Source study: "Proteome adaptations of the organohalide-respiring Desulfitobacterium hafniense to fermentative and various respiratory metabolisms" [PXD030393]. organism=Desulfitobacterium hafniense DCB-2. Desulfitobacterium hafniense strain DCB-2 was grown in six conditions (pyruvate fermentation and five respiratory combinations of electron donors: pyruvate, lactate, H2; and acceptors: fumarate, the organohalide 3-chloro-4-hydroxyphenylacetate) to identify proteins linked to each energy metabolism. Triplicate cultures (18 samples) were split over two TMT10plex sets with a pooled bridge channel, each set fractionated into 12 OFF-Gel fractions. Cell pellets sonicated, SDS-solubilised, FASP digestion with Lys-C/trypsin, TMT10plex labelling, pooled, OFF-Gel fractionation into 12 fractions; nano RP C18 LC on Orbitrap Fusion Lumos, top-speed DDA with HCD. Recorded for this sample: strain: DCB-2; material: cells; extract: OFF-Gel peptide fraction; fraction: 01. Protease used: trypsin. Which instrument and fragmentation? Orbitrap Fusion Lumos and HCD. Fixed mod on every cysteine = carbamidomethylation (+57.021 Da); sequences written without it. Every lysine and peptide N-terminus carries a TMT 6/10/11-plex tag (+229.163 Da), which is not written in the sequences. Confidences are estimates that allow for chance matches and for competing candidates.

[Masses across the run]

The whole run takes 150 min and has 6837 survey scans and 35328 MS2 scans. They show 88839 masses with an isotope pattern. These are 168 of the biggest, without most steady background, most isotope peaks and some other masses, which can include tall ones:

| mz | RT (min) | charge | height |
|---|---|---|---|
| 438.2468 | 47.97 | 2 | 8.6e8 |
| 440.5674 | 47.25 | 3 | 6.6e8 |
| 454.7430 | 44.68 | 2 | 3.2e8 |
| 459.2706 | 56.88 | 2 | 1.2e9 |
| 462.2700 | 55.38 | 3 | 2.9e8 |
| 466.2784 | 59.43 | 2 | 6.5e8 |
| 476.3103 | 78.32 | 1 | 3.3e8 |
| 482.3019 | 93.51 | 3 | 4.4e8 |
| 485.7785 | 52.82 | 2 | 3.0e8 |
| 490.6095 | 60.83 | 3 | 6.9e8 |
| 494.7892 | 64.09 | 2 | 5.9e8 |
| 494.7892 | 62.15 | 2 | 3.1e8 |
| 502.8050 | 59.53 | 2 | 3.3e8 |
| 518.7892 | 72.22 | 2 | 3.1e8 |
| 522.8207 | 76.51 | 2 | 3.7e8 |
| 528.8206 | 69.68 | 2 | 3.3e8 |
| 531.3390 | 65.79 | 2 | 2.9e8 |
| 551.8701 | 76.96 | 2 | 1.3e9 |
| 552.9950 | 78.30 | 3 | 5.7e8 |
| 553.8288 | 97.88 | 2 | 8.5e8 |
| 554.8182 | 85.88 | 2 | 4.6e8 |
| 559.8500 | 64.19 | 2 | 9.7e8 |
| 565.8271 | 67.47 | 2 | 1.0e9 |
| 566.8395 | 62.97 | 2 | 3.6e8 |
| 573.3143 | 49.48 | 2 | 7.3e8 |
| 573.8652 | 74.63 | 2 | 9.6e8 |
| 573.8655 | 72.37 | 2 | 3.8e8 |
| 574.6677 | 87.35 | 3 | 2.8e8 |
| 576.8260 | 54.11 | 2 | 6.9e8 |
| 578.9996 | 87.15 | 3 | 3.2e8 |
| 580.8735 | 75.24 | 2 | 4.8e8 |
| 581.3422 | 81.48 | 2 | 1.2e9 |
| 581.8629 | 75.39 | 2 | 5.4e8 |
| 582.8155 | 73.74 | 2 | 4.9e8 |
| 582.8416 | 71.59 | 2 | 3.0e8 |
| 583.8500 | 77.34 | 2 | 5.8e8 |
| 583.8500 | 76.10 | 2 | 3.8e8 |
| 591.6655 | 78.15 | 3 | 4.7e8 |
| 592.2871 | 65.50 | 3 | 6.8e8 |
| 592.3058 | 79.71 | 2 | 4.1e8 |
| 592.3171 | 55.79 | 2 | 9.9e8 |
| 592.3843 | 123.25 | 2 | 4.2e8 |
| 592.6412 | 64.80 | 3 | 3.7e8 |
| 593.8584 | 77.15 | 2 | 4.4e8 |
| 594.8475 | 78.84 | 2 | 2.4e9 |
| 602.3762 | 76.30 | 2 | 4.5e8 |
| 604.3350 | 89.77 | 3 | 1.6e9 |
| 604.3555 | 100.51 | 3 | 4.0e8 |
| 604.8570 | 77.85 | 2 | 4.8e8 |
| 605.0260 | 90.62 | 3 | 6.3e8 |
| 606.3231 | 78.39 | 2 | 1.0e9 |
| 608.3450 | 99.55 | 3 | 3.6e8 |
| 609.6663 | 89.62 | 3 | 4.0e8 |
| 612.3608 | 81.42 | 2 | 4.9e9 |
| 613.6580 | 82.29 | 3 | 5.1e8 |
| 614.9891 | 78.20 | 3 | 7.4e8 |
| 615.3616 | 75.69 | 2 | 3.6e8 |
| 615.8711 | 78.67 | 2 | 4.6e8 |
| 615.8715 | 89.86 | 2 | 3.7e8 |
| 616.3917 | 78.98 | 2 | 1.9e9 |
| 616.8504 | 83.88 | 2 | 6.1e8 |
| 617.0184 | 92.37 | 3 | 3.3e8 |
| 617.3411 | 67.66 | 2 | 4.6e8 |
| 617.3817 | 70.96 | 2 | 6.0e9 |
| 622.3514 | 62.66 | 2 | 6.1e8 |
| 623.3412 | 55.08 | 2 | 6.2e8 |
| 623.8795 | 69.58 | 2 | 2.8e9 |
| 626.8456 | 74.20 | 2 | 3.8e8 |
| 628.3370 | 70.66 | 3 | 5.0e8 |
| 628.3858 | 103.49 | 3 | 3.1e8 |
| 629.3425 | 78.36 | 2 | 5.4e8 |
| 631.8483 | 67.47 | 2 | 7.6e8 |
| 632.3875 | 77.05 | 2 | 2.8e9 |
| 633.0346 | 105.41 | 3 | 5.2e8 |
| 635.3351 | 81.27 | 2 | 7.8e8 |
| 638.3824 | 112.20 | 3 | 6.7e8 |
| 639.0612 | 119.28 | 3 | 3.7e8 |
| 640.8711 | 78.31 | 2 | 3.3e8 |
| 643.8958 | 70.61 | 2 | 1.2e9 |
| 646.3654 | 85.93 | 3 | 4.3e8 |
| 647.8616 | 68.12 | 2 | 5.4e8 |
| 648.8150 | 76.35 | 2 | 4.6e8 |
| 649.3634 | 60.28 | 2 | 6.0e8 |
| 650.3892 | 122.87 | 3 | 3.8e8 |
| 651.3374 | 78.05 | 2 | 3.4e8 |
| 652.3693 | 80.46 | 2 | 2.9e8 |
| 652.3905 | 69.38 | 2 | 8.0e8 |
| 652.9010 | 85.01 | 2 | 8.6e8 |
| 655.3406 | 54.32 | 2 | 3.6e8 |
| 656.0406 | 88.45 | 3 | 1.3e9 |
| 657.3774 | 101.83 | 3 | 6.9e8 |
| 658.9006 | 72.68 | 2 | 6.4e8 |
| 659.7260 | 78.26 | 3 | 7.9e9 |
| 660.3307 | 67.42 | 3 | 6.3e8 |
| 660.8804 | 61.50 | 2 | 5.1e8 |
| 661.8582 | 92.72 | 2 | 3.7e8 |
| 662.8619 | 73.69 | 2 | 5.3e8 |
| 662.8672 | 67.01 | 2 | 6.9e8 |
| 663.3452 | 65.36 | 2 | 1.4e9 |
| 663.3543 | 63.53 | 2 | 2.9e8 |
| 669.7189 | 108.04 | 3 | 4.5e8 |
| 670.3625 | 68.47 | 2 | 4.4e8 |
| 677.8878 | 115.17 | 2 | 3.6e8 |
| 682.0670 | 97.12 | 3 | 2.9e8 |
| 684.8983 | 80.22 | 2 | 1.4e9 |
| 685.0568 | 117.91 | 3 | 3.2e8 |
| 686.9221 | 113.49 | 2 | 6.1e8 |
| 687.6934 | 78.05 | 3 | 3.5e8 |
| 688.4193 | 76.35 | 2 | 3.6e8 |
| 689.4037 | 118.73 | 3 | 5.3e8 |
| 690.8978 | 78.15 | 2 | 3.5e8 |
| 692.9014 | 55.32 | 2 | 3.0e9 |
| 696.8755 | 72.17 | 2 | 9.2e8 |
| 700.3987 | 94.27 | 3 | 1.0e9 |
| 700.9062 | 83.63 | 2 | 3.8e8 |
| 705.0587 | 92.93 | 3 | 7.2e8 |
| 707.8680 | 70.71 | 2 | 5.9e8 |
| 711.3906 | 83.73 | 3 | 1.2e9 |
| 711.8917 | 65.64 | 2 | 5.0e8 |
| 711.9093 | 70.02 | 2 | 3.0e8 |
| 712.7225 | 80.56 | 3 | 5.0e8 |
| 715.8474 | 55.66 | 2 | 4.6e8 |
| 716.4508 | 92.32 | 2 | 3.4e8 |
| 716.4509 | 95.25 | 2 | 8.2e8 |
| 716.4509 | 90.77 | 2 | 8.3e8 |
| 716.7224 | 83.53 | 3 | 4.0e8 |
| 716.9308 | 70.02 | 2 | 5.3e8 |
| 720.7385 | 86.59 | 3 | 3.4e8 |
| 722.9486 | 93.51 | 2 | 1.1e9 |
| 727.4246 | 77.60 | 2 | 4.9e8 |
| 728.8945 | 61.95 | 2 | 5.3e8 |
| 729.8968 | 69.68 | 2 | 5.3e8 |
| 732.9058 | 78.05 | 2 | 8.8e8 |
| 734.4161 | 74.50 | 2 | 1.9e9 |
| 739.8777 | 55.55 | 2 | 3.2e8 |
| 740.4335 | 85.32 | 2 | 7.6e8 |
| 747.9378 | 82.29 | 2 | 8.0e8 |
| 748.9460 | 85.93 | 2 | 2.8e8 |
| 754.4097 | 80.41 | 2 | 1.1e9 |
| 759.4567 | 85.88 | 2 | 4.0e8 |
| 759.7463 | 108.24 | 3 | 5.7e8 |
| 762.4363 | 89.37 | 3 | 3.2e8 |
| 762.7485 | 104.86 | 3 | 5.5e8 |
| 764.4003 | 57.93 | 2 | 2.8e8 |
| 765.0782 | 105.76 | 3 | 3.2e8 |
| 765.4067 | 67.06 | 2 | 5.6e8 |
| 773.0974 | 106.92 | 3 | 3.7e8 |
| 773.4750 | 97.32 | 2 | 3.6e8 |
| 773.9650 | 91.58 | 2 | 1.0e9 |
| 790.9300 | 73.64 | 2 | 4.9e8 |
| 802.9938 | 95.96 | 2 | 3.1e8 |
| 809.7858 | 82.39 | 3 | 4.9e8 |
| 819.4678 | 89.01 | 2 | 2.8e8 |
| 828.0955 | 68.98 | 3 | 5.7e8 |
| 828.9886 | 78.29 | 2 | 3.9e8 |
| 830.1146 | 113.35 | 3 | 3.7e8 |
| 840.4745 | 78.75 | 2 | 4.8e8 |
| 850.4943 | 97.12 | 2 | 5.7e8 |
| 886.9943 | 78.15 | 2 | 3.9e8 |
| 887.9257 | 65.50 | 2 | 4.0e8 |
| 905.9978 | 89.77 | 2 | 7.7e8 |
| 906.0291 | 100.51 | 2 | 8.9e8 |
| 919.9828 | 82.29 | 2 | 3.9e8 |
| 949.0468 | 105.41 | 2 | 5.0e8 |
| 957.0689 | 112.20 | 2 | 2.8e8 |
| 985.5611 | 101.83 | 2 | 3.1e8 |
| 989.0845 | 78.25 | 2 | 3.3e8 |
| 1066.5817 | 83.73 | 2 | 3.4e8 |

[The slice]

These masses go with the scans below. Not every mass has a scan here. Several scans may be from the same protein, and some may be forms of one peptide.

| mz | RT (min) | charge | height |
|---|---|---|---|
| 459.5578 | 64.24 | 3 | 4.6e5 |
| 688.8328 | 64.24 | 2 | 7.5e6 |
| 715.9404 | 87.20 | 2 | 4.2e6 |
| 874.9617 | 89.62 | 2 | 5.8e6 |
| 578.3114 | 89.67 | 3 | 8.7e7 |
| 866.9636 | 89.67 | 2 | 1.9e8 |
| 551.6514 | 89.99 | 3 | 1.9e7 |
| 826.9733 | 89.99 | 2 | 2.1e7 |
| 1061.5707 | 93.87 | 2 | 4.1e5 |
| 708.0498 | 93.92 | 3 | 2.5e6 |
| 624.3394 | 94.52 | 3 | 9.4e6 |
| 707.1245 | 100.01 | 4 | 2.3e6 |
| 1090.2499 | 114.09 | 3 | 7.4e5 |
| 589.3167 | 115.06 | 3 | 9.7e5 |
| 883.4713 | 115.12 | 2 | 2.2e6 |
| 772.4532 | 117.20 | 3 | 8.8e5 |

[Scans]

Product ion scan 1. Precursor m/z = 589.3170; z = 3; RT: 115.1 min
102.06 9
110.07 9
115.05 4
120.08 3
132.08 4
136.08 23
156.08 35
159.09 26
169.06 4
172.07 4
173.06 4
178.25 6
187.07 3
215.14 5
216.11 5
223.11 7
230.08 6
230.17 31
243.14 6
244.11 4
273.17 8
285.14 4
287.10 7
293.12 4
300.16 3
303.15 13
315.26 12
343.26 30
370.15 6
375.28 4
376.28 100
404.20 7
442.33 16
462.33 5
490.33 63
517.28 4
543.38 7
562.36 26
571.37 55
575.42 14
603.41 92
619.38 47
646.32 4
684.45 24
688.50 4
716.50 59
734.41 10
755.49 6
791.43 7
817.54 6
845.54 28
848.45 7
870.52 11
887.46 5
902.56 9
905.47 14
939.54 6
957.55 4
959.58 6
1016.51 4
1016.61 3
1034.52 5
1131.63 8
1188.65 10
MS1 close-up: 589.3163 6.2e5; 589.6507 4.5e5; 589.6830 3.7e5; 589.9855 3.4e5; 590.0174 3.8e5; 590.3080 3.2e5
Proposed sequence: LVELADSYELTFH (confidence 0.99)
From: Oligopeptide/dipeptide ABC transporter, ATPase subunit (Dhaf_3017, B8FZX9)
Peak assignments: b3 at 571.37; y1 at 156.08; cleaved tag at 230.17; b1 at 343.26; b4 at 684.45; immonium Y at 136.08; b2 at 442.33; y2 at 303.15; a1 at 315.26; b6 at 870.52; immonium E at 102.06; immonium H at 110.07; y3 at 404.20; a3 at 543.38; b5 at 755.49; b7-18 at 939.54; y2-18 at 285.14; y4 at 517.28; y5 at 646.32; b7 at 957.55; internal LAD at 300.16; immonium F at 120.08

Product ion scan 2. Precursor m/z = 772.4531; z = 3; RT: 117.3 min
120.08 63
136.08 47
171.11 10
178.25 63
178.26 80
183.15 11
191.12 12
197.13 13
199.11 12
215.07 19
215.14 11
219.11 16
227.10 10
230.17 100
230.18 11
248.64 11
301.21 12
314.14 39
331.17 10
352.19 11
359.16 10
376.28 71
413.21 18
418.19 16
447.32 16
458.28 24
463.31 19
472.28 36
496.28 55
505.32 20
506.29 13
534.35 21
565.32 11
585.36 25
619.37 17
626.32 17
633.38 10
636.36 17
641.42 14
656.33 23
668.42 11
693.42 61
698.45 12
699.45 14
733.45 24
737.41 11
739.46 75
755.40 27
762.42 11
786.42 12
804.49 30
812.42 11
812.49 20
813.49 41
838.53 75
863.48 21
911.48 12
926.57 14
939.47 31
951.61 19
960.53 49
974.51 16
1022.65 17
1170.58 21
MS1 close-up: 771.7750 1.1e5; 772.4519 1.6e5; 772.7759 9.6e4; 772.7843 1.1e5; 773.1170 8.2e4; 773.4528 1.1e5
Proposed sequence: VEPLAVIALGYPTEQEK (confidence 0.99)
From: Nitroreductase (Dhaf_0115, B8FZA1)
Peak assignments: cleaved tag at 230.17; b6 at 838.53; b5 at 739.46; y1 at 376.28; y6 at 960.53; immonium Y at 136.08; b2 at 458.28; y5 at 863.48; y2 at 505.32; b7 at 951.61; b8 at 1022.65; b4 at 668.42; y4 at 762.42; internal TEQ at 359.16; y3 at 633.38

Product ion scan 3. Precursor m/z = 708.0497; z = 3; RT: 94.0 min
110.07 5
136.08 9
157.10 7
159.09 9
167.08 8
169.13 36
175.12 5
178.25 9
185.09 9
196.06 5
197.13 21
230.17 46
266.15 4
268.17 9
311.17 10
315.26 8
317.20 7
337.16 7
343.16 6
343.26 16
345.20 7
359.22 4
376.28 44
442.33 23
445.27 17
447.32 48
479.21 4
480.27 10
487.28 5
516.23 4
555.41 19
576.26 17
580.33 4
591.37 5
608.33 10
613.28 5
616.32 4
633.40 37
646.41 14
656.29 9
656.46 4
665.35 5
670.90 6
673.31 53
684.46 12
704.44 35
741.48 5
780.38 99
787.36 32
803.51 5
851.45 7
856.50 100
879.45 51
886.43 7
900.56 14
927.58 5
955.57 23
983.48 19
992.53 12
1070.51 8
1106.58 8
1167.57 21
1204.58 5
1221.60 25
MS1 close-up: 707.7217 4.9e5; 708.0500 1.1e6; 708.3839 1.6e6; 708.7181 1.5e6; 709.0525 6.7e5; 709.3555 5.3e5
Proposed sequence: IVLEGDVPSPVNPPSGCR (confidence 0.99)
From: Oligopeptide/dipeptide ABC transporter, ATPase subunit (Dhaf_3017, B8FZX9)
Peak assignments: b6 at 856.50; y6 at 673.31; cleaved tag at 230.17; y7 at 787.36; b7 at 955.57; b2 at 442.33; y11 at 1167.57; y9 at 983.48; b3 at 555.41; y5 at 576.26; b1 at 343.26; b4 at 684.46; internal PVN at 311.17; y6-17 at 656.29; y10 at 1070.51; a1 at 315.26; y8 at 886.43; y6^2 at 337.16; a7 at 927.58; b5 at 741.48; y1 at 175.12; a4 at 656.46; y4 at 479.21

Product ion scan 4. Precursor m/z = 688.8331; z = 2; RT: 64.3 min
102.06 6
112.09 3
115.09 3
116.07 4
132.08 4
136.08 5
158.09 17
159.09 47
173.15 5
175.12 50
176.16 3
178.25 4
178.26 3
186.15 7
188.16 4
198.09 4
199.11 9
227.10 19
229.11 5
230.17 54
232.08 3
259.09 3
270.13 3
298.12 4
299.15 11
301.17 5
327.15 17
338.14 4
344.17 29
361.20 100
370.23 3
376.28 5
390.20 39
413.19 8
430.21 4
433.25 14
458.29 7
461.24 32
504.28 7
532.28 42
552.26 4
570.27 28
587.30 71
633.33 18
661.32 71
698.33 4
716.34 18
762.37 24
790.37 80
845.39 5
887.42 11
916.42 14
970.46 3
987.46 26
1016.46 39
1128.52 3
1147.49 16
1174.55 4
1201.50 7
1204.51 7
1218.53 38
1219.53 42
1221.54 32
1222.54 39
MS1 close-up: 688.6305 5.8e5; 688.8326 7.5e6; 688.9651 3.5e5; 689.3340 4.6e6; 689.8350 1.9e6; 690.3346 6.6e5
Proposed sequence: CAAEEPEWR (confidence 0.99)
From: Oligopeptide/dipeptide ABC transporter, ATPase subunit (Dhaf_3017, B8FZX9)
Peak assignments: y2 at 361.20; b5 at 790.37; b4 at 661.32; y4 at 587.30; cleaved tag at 230.17; y1 at 175.12; immonium W at 159.09; b3 at 532.28; b1 at 390.20; b7 at 1016.46; b2 at 461.24; y2-17 at 344.17; y4-17 at 570.27; y8 at 987.46; a5 at 762.37; internal EP at 227.10; a4 at 633.33; y5 at 716.34; y1-17 at 158.09; y7 at 916.42; a2 at 433.25; b6 at 887.42; internal EP-28 at 199.11; internal PEW at 413.19; a3 at 504.28; immonium E at 102.06; y6 at 845.39; y5-18 at 698.33; immonium R-17 at 112.09; internal EE at 259.09

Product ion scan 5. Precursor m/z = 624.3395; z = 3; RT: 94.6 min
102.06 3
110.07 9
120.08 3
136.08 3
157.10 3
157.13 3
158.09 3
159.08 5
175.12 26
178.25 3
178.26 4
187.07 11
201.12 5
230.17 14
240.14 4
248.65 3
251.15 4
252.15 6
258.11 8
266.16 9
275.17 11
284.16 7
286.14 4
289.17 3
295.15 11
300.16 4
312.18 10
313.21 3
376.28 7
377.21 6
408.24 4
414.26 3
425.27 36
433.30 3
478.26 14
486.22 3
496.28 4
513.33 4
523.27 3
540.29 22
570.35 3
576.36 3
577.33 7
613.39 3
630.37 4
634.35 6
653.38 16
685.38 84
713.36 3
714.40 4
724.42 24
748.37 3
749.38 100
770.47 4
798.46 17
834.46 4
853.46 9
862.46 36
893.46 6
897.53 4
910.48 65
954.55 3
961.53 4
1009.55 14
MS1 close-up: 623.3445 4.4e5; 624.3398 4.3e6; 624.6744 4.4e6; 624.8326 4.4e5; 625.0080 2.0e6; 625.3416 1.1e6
Proposed sequence: M[Oxidation]TVGDIVGEAIDIHR (confidence 0.99)
From: Oligopeptide/dipeptide ABC transporter, ATPase subunit (Dhaf_3017, B8FZX9)
Peak assignments: b5 at 749.38; b5-64 at 685.38; y8 at 910.48; b6 at 862.46; y3 at 425.27; y1 at 175.12; y6 at 724.42; y4 at 540.29; b6-64 at 798.46; y5 at 653.38; cleaved tag at 230.17; b2 at 478.26; y9 at 1009.55; y2-17 at 295.15; internal GE at 187.07; y2 at 312.18; y7 at 853.46; immonium H at 110.07; internal GEA at 258.11; b3 at 577.33; b4 at 634.35; y8-17 at 893.46; b1 at 377.21; internal TV at 201.12; internal GE-28 at 159.08; b7-64 at 897.53; b3-64 at 513.33; y3-17 at 408.24; a6 at 834.46; internal AID at 300.16; internal GDI at 286.14; internal IH at 251.15; b7 at 961.53; y4-17 at 523.27; b4-64 at 570.35; immonium E at 102.06; b2-64 at 414.26; y1-17 at 158.09; internal VG at 157.10; b8-64 at 954.55

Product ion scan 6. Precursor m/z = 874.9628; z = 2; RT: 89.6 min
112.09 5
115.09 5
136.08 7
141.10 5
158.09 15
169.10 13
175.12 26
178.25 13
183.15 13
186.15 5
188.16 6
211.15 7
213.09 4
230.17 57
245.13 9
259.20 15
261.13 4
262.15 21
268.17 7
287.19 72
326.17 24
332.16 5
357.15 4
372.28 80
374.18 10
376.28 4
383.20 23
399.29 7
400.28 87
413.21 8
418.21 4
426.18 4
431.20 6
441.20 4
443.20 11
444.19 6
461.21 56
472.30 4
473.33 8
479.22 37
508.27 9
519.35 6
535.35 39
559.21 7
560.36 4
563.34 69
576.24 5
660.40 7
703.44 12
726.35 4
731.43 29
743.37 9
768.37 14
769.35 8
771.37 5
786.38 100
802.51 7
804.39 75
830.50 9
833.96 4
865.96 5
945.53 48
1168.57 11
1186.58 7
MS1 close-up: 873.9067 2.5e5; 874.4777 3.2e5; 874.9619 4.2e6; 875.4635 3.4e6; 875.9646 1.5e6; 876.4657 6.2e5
Proposed sequence: not identified

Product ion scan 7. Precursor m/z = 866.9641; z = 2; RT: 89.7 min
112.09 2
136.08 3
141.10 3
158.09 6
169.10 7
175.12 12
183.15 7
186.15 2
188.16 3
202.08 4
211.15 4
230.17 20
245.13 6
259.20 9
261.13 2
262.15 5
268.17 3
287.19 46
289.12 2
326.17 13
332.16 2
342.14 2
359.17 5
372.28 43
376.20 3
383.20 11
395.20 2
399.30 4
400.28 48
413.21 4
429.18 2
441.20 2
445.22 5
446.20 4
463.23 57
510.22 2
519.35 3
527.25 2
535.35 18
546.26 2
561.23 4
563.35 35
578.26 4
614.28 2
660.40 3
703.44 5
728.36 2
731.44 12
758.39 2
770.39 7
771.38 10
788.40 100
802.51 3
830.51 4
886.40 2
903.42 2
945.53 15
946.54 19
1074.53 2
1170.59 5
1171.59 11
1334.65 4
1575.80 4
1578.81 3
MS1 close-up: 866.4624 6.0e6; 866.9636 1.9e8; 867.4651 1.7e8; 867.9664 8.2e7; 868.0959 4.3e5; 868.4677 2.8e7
Proposed sequence: GIYPAVDPLDSNSR (confidence 0.99)
From: ATP synthase subunit beta (atpD, B8FZ34)
Peak assignments: y7 at 788.40; y4 at 463.23; b2 at 400.28; b1 at 287.19; a2 at 372.28; b3 at 563.35; cleaved tag at 230.17; a3 at 535.35; b7 at 945.53; internal DPL at 326.17; y1 at 175.12; b5 at 731.44; internal PAVD at 383.20; y7-17 at 771.38; a1 at 259.20; y7-18 at 770.39; internal PL-28 at 183.15; internal PA at 169.10; y2-17 at 245.13; y1-17 at 158.09; y11 at 1170.59; y2 at 262.15; a5 at 703.44; y4-18 at 445.22; y3-17 at 359.17; y5 at 578.26; b6 at 830.51; internal PLDS at 413.21; internal PL at 211.15; internal SN at 202.08; y5-17 at 561.23; y4-17 at 446.20; internal PA-28 at 141.10; a6 at 802.51; y3 at 376.20; b4 at 660.40; immonium Y at 136.08; internal PAV at 268.17; internal DPLD at 441.20; internal YPA at 332.16; internal PLDSN at 527.25; internal PLDSNS at 614.28; internal SNS at 289.12; internal YP at 261.13; y8 at 903.42; y8-17 at 886.40; immonium R-17 at 112.09

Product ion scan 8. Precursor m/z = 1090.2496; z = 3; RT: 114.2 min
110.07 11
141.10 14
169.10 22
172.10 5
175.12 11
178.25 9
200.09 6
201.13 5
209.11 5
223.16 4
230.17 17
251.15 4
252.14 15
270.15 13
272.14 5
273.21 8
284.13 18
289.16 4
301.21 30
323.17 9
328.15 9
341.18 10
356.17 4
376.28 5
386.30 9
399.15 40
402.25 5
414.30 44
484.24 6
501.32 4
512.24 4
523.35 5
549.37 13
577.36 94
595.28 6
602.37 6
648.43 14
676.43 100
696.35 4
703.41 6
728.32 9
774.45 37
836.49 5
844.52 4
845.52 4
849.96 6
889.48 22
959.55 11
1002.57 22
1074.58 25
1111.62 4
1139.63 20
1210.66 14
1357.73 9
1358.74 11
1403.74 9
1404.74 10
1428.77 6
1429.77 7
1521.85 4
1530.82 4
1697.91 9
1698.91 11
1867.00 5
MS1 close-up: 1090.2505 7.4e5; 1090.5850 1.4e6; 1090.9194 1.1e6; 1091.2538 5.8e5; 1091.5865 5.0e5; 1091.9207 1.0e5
Proposed sequence: AIYVPADDLTDPAPATAFAHLDATTVLNR (confidence 0.99)
From: ATP synthase subunit beta (atpD, B8FZ34)
Peak assignments: b4 at 676.43; b3 at 577.36; b2 at 414.30; internal PADD at 399.15; y7 at 774.45; b1 at 301.21; b8 at 1074.58; y8 at 889.48; internal PA at 169.10; y9 at 1002.57; y10 at 1139.63; internal PAD at 284.13; cleaved tag at 230.17; internal PAT-18 at 252.14; y11 at 1210.66; a4 at 648.43; internal PA-28 at 141.10; internal PAT at 270.15; a3 at 549.37; y12 13C at 1358.74; b7 at 959.55; immonium H at 110.07; y16 13C at 1698.91; y1 at 175.12; b11 13C at 1404.74; internal APAT at 341.18; y12 at 1357.73; b11 at 1403.74; y16 at 1697.91; a2 at 386.30; a1 at 273.21; y13 13C at 1429.77; y6 at 703.41; y13 at 1428.77; y5 at 602.37; y3 at 402.25; internal AH at 209.11; y2-17 at 272.14; internal TV at 201.13; internal FAH at 356.17; internal PADDL at 512.24; internal HL at 251.15; b6 at 844.52; internal HL-28 at 223.16; y2 at 289.16; y4 at 501.32

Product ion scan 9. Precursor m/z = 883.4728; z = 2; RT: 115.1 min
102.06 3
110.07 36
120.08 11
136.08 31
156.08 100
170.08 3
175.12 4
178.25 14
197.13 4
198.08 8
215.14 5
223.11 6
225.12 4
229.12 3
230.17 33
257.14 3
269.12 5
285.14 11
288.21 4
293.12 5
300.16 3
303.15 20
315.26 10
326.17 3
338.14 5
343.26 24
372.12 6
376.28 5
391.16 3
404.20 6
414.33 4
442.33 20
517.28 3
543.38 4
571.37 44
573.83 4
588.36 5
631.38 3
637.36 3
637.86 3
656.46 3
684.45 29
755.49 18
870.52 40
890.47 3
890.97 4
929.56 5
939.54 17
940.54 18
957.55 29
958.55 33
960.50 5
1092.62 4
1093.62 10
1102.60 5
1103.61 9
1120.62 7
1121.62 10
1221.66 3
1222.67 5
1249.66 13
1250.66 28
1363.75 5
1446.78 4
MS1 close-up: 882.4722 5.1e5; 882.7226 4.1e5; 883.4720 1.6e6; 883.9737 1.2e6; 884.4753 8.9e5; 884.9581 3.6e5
The same neutral mass as scan 1, at another charge and at about the same time. The peaks in common include that scan's b4, b5, b6, b7, y1, y2, y3 and y4.
Proposed sequence: LVELADSYELTFH (confidence 0.99)
From: Oligopeptide/dipeptide ABC transporter, ATPase subunit (Dhaf_3017, B8FZX9)
Peak assignments: y1 at 156.08; b3 at 571.37; b6 at 870.52; immonium H at 110.07; cleaved tag at 230.17; b7 13C at 958.55; immonium Y at 136.08; b7 at 957.55; b4 at 684.45; b1 at 343.26; y2 at 303.15; b2 at 442.33; b7-18 13C at 940.54; b5 at 755.49; b7-18 at 939.54; b9 at 1249.66; y2-18 at 285.14; immonium F at 120.08; a1 at 315.26; b8 at 1120.62; y3 at 404.20; b8-18 at 1102.60; a7 at 929.56; internal LT at 215.14; internal YE at 293.12; a9 13C at 1222.67; a3 at 543.38; a8 at 1092.62; a2 at 414.33; internal LT-18 at 197.13; a4 at 656.46; a9 at 1221.66; internal VE at 229.12; immonium E at 102.06; y4 at 517.28; internal LAD at 300.16

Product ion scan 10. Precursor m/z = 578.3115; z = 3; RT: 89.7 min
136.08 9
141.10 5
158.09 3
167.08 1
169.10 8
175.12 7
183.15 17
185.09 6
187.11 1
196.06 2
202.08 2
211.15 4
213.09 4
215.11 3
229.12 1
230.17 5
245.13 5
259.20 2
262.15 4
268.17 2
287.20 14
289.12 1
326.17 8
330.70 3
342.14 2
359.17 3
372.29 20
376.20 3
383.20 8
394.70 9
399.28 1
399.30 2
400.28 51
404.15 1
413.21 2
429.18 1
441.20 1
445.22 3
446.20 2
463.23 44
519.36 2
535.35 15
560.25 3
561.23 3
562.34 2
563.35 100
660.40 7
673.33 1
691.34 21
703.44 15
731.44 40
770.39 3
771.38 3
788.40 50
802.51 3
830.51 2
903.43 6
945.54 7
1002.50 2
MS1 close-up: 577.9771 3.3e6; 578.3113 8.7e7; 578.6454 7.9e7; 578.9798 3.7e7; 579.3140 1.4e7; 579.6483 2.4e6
Same neutral mass as scan 7, in a different charge state and at about the same time. The peaks in common include that scan's b6, b7, y1, y2, y3, y4, y7 and y8.
Proposed sequence: GIYPAVDPLDSNSR (confidence 0.99)
From: ATP synthase subunit beta (atpD, B8FZ34)
Peak assignments: b3 at 563.35; b2 at 400.28; y7 at 788.40; y4 at 463.23; b5 at 731.44; y6 at 691.34; a2 at 372.29; internal PL-28 at 183.15; a3 at 535.35; a5 at 703.44; b1 at 287.20; immonium Y at 136.08; y7^2 at 394.70; internal PAVD at 383.20; internal PA at 169.10; internal DPL at 326.17; b7 at 945.54; y1 at 175.12; b4 at 660.40; y8 at 903.43; internal DP-28 at 185.09; cleaved tag at 230.17; y2-17 at 245.13; internal PA-28 at 141.10; internal PL at 211.15; internal DP at 213.09; y2 at 262.15; y3-17 at 359.17; y7-17 at 771.38; y1-17 at 158.09; y5-17 at 561.23; y7-18 at 770.39; y3 at 376.20; internal VD at 215.11; y5-18 at 560.25; y4-18 at 445.22; a6 at 802.51; b6 at 830.51; y4-17 at 446.20; internal PAV at 268.17; internal SN at 202.08; internal PLDS at 413.21; a1 at 259.20; y9 at 1002.50; internal DPLD at 441.20; internal DSNS at 404.15; y6-18 at 673.33; internal VD-28 at 187.11; internal SNS at 289.12; internal LD at 229.12

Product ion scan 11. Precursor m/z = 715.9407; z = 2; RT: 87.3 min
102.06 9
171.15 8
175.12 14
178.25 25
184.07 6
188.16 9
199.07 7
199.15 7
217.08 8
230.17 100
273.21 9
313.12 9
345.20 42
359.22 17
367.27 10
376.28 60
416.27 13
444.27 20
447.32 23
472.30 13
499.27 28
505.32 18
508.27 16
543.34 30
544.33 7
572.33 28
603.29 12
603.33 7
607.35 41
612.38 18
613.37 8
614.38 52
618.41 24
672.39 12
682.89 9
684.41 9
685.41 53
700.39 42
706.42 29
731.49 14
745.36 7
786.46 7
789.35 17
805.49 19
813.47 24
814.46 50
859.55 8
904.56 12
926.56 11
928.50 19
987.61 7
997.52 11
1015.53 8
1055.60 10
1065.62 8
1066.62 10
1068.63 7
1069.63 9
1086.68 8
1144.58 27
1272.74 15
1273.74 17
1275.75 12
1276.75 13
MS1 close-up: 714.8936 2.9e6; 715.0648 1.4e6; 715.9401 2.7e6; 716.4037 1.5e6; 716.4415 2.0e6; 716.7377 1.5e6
Proposed sequence: DVQQILQ[Deamidated]K (confidence 0.99)
From: ATP synthase subunit beta (atpD, B8FZ34)
Peak assignments: cleaved tag at 230.17; y1 at 376.28; b4 at 700.39; b1 at 345.20; b3 at 572.33; y3 at 618.41; b5 at 813.47; b2 at 444.27; y2 at 505.32; y4 at 731.49; a2 at 416.27; a4 at 672.39; b6 at 926.56; b7 at 1055.60; y5 at 859.55; y7 at 1086.68; a3 at 544.33; y6 at 987.61

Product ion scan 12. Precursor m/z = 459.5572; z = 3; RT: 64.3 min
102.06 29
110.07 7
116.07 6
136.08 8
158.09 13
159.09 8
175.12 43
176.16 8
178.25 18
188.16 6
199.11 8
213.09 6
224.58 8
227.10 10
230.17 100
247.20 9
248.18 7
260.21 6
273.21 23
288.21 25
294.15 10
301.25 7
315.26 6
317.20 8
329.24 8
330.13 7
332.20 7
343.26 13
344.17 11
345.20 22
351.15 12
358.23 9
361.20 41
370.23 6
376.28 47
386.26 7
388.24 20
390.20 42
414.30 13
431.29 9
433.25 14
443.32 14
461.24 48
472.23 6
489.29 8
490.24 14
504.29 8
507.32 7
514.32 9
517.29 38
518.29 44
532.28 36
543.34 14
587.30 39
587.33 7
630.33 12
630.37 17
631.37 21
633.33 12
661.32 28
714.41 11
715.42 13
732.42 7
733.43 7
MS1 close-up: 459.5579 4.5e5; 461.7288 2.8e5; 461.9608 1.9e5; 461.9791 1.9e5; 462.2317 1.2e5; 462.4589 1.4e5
The same neutral mass as scan 4, at another charge and at about the same time. Recurring here: scan 4's b1, b2, b3, b4, y1, y2 and y4.
Proposed sequence: CAAEEPEWR (confidence 0.99)
From: Oligopeptide/dipeptide ABC transporter, ATPase subunit (Dhaf_3017, B8FZX9)
Peak assignments: cleaved tag at 230.17; b2 at 461.24; y1 at 175.12; b1 at 390.20; y2 at 361.20; y4 at 587.30; b3 at 532.28; immonium E at 102.06; b4 at 661.32; y3 at 490.24; a2 at 433.25; y1-17 at 158.09; a4 at 633.33; y2-17 at 344.17; y4^2 at 294.15; immonium W at 159.09; a3 at 504.29; internal AEE at 330.13; y3-18 at 472.23

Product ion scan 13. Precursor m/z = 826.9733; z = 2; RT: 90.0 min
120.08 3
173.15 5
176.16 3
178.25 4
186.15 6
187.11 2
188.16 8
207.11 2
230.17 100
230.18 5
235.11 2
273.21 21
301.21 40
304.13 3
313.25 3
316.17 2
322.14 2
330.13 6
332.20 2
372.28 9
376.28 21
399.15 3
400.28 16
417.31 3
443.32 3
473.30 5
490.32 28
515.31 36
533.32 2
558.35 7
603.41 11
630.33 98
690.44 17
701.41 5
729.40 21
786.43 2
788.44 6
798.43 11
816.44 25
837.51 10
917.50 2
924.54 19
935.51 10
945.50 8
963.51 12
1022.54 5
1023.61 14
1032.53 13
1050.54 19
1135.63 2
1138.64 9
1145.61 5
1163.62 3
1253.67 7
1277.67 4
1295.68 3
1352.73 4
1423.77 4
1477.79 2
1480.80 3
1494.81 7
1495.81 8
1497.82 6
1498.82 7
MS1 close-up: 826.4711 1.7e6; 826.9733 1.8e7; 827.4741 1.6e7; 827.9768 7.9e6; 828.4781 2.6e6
Proposed sequence: AVDDVSFSINK (confidence 0.99)
From: Oligopeptide/dipeptide ABC transporter, ATPase subunit (Dhaf_3017, B8FZX9)
Peak assignments: cleaved tag at 230.17; b4 at 630.33; b1 at 301.21; b3 at 515.31; y2 at 490.32; b6 at 816.44; b5 at 729.40; a1 at 273.21; y1 at 376.28; y6 at 924.54; b8 at 1050.54; y4 at 690.44; b2 at 400.28; y7 at 1023.61; b8-18 at 1032.53; b7 at 963.51; b6-18 at 798.43; y3 at 603.41; a7 at 935.51; y5 at 837.51; a2 at 372.28; y8 at 1138.64; b7-18 at 945.50; y9 at 1253.67; internal VDD at 330.13; a6 at 788.44; b9-18 at 1145.61; a8 at 1022.54; a5 at 701.41; y2-17 at 473.30; y10 at 1352.73; b10 at 1277.67; b9 at 1163.62; immonium F at 120.08; internal SFS-18 at 304.13; internal SF-28 at 207.11; internal SFS at 322.14; internal SF at 235.11; a9 at 1135.63; internal VS at 187.11

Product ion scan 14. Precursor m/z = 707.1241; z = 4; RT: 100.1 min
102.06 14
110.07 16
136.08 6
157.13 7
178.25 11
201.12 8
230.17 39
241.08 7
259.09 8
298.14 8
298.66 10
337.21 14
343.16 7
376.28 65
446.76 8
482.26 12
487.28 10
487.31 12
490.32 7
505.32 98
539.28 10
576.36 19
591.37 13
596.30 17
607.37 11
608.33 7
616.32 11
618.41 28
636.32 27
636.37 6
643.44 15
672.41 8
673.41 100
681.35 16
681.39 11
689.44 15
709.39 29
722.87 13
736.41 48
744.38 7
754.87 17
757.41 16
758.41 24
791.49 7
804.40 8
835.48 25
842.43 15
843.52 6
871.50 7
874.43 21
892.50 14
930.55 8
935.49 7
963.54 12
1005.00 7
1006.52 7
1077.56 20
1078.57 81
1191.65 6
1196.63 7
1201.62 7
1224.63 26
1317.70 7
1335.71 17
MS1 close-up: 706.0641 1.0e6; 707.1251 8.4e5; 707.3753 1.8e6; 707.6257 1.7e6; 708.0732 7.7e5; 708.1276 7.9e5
Proposed sequence: HDNLPEAAFHM[Oxidation]VGTIEEAIEK (confidence 0.99)
From: ATP synthase subunit beta (atpD, B8FZ34)
Peak assignments: y2 at 505.32; y1 at 376.28; cleaved tag at 230.17; b4 at 709.39; y3 at 618.41; b9 at 1224.63; b14-18^2 at 874.43; b8 at 1077.56; b3 at 596.30; b11^2 at 754.87; immonium H at 110.07; b10^2 at 681.35; y4 at 689.44; immonium E at 102.06; y2-18 at 487.31; b2 at 482.26; a4 at 681.39; b8^2 at 539.28; b3^2 at 298.66; internal PEA at 298.14; b12^2 at 804.40; b6 at 935.49; b7 at 1006.52; internal DNL at 343.16; a9 at 1196.63
Apparently also in the isolation window: YTLEVGADISGIPAEK, 3+, precursor 707.74. Ions: y3 at 576.36; b3 at 607.37; y4 at 673.41; b4 at 736.41; b5 at 835.48; y6 at 843.52; b6 at 892.50; y7 at 930.55; b7 at 963.54; b8 at 1078.57; b9 at 1191.65; b11 at 1335.71

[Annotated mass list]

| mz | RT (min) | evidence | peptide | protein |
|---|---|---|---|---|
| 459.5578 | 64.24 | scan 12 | CAAEEPEWR | Oligopeptide/dipeptide ABC transporter, ATPase subunit (B8FZX9) |
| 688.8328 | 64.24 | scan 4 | CAAEEPEWR | Oligopeptide/dipeptide ABC transporter, ATPase subunit (B8FZX9) |
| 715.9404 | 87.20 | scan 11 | DVQQILQ[Deamidated]K | atpD |
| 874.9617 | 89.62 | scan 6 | not assigned | - |
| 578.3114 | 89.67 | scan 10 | GIYPAVDPLDSNSR | atpD |
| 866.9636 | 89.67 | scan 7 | GIYPAVDPLDSNSR | atpD |
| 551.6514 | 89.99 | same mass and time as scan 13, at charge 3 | AVDDVSFSINK | Oligopeptide/dipeptide ABC transporter, ATPase subunit (B8FZX9) |
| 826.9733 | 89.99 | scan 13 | AVDDVSFSINK | Oligopeptide/dipeptide ABC transporter, ATPase subunit (B8FZX9) |
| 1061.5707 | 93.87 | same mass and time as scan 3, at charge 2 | IVLEGDVPSPVNPPSGCR | Oligopeptide/dipeptide ABC transporter, ATPase subunit (B8FZX9) |
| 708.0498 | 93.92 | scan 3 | IVLEGDVPSPVNPPSGCR | Oligopeptide/dipeptide ABC transporter, ATPase subunit (B8FZX9) |
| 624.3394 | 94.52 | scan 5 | M[Oxidation]TVGDIVGEAIDIHR | Oligopeptide/dipeptide ABC transporter, ATPase subunit (B8FZX9) |
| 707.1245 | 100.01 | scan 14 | HDNLPEAAFHM[Oxidation]VGTIEEAIEK | atpD |
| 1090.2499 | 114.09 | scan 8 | AIYVPADDLTDPAPATAFAHLDATTVLNR | atpD |
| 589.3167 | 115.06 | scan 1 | LVELADSYELTFH | Oligopeptide/dipeptide ABC transporter, ATPase subunit (B8FZX9) |
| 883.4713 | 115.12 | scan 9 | LVELADSYELTFH | Oligopeptide/dipeptide ABC transporter, ATPase subunit (B8FZX9) |
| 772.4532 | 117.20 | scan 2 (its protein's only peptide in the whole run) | VEPLAVIALGYPTEQEK | Nitroreductase (B8FZA1) (rests on one peptide) |

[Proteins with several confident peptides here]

- Scans 1, 3, 4, 5, 9, 12 and 13: 5 peptides of Oligopeptide/dipeptide ABC transporter, ATPase subunit (Dhaf_3017, B8FZX9). These scans cover residues 32-42, 108-122, 233-245, 272-289 and 301-309 of its 326 residues.
- Scans 7, 8, 10, 11 and 14: 4 peptides of ATP synthase subunit beta (atpD, B8FZ34). These scans cover residues 299-327, 333-346, 363-370 and 439-459 of its 465 residues.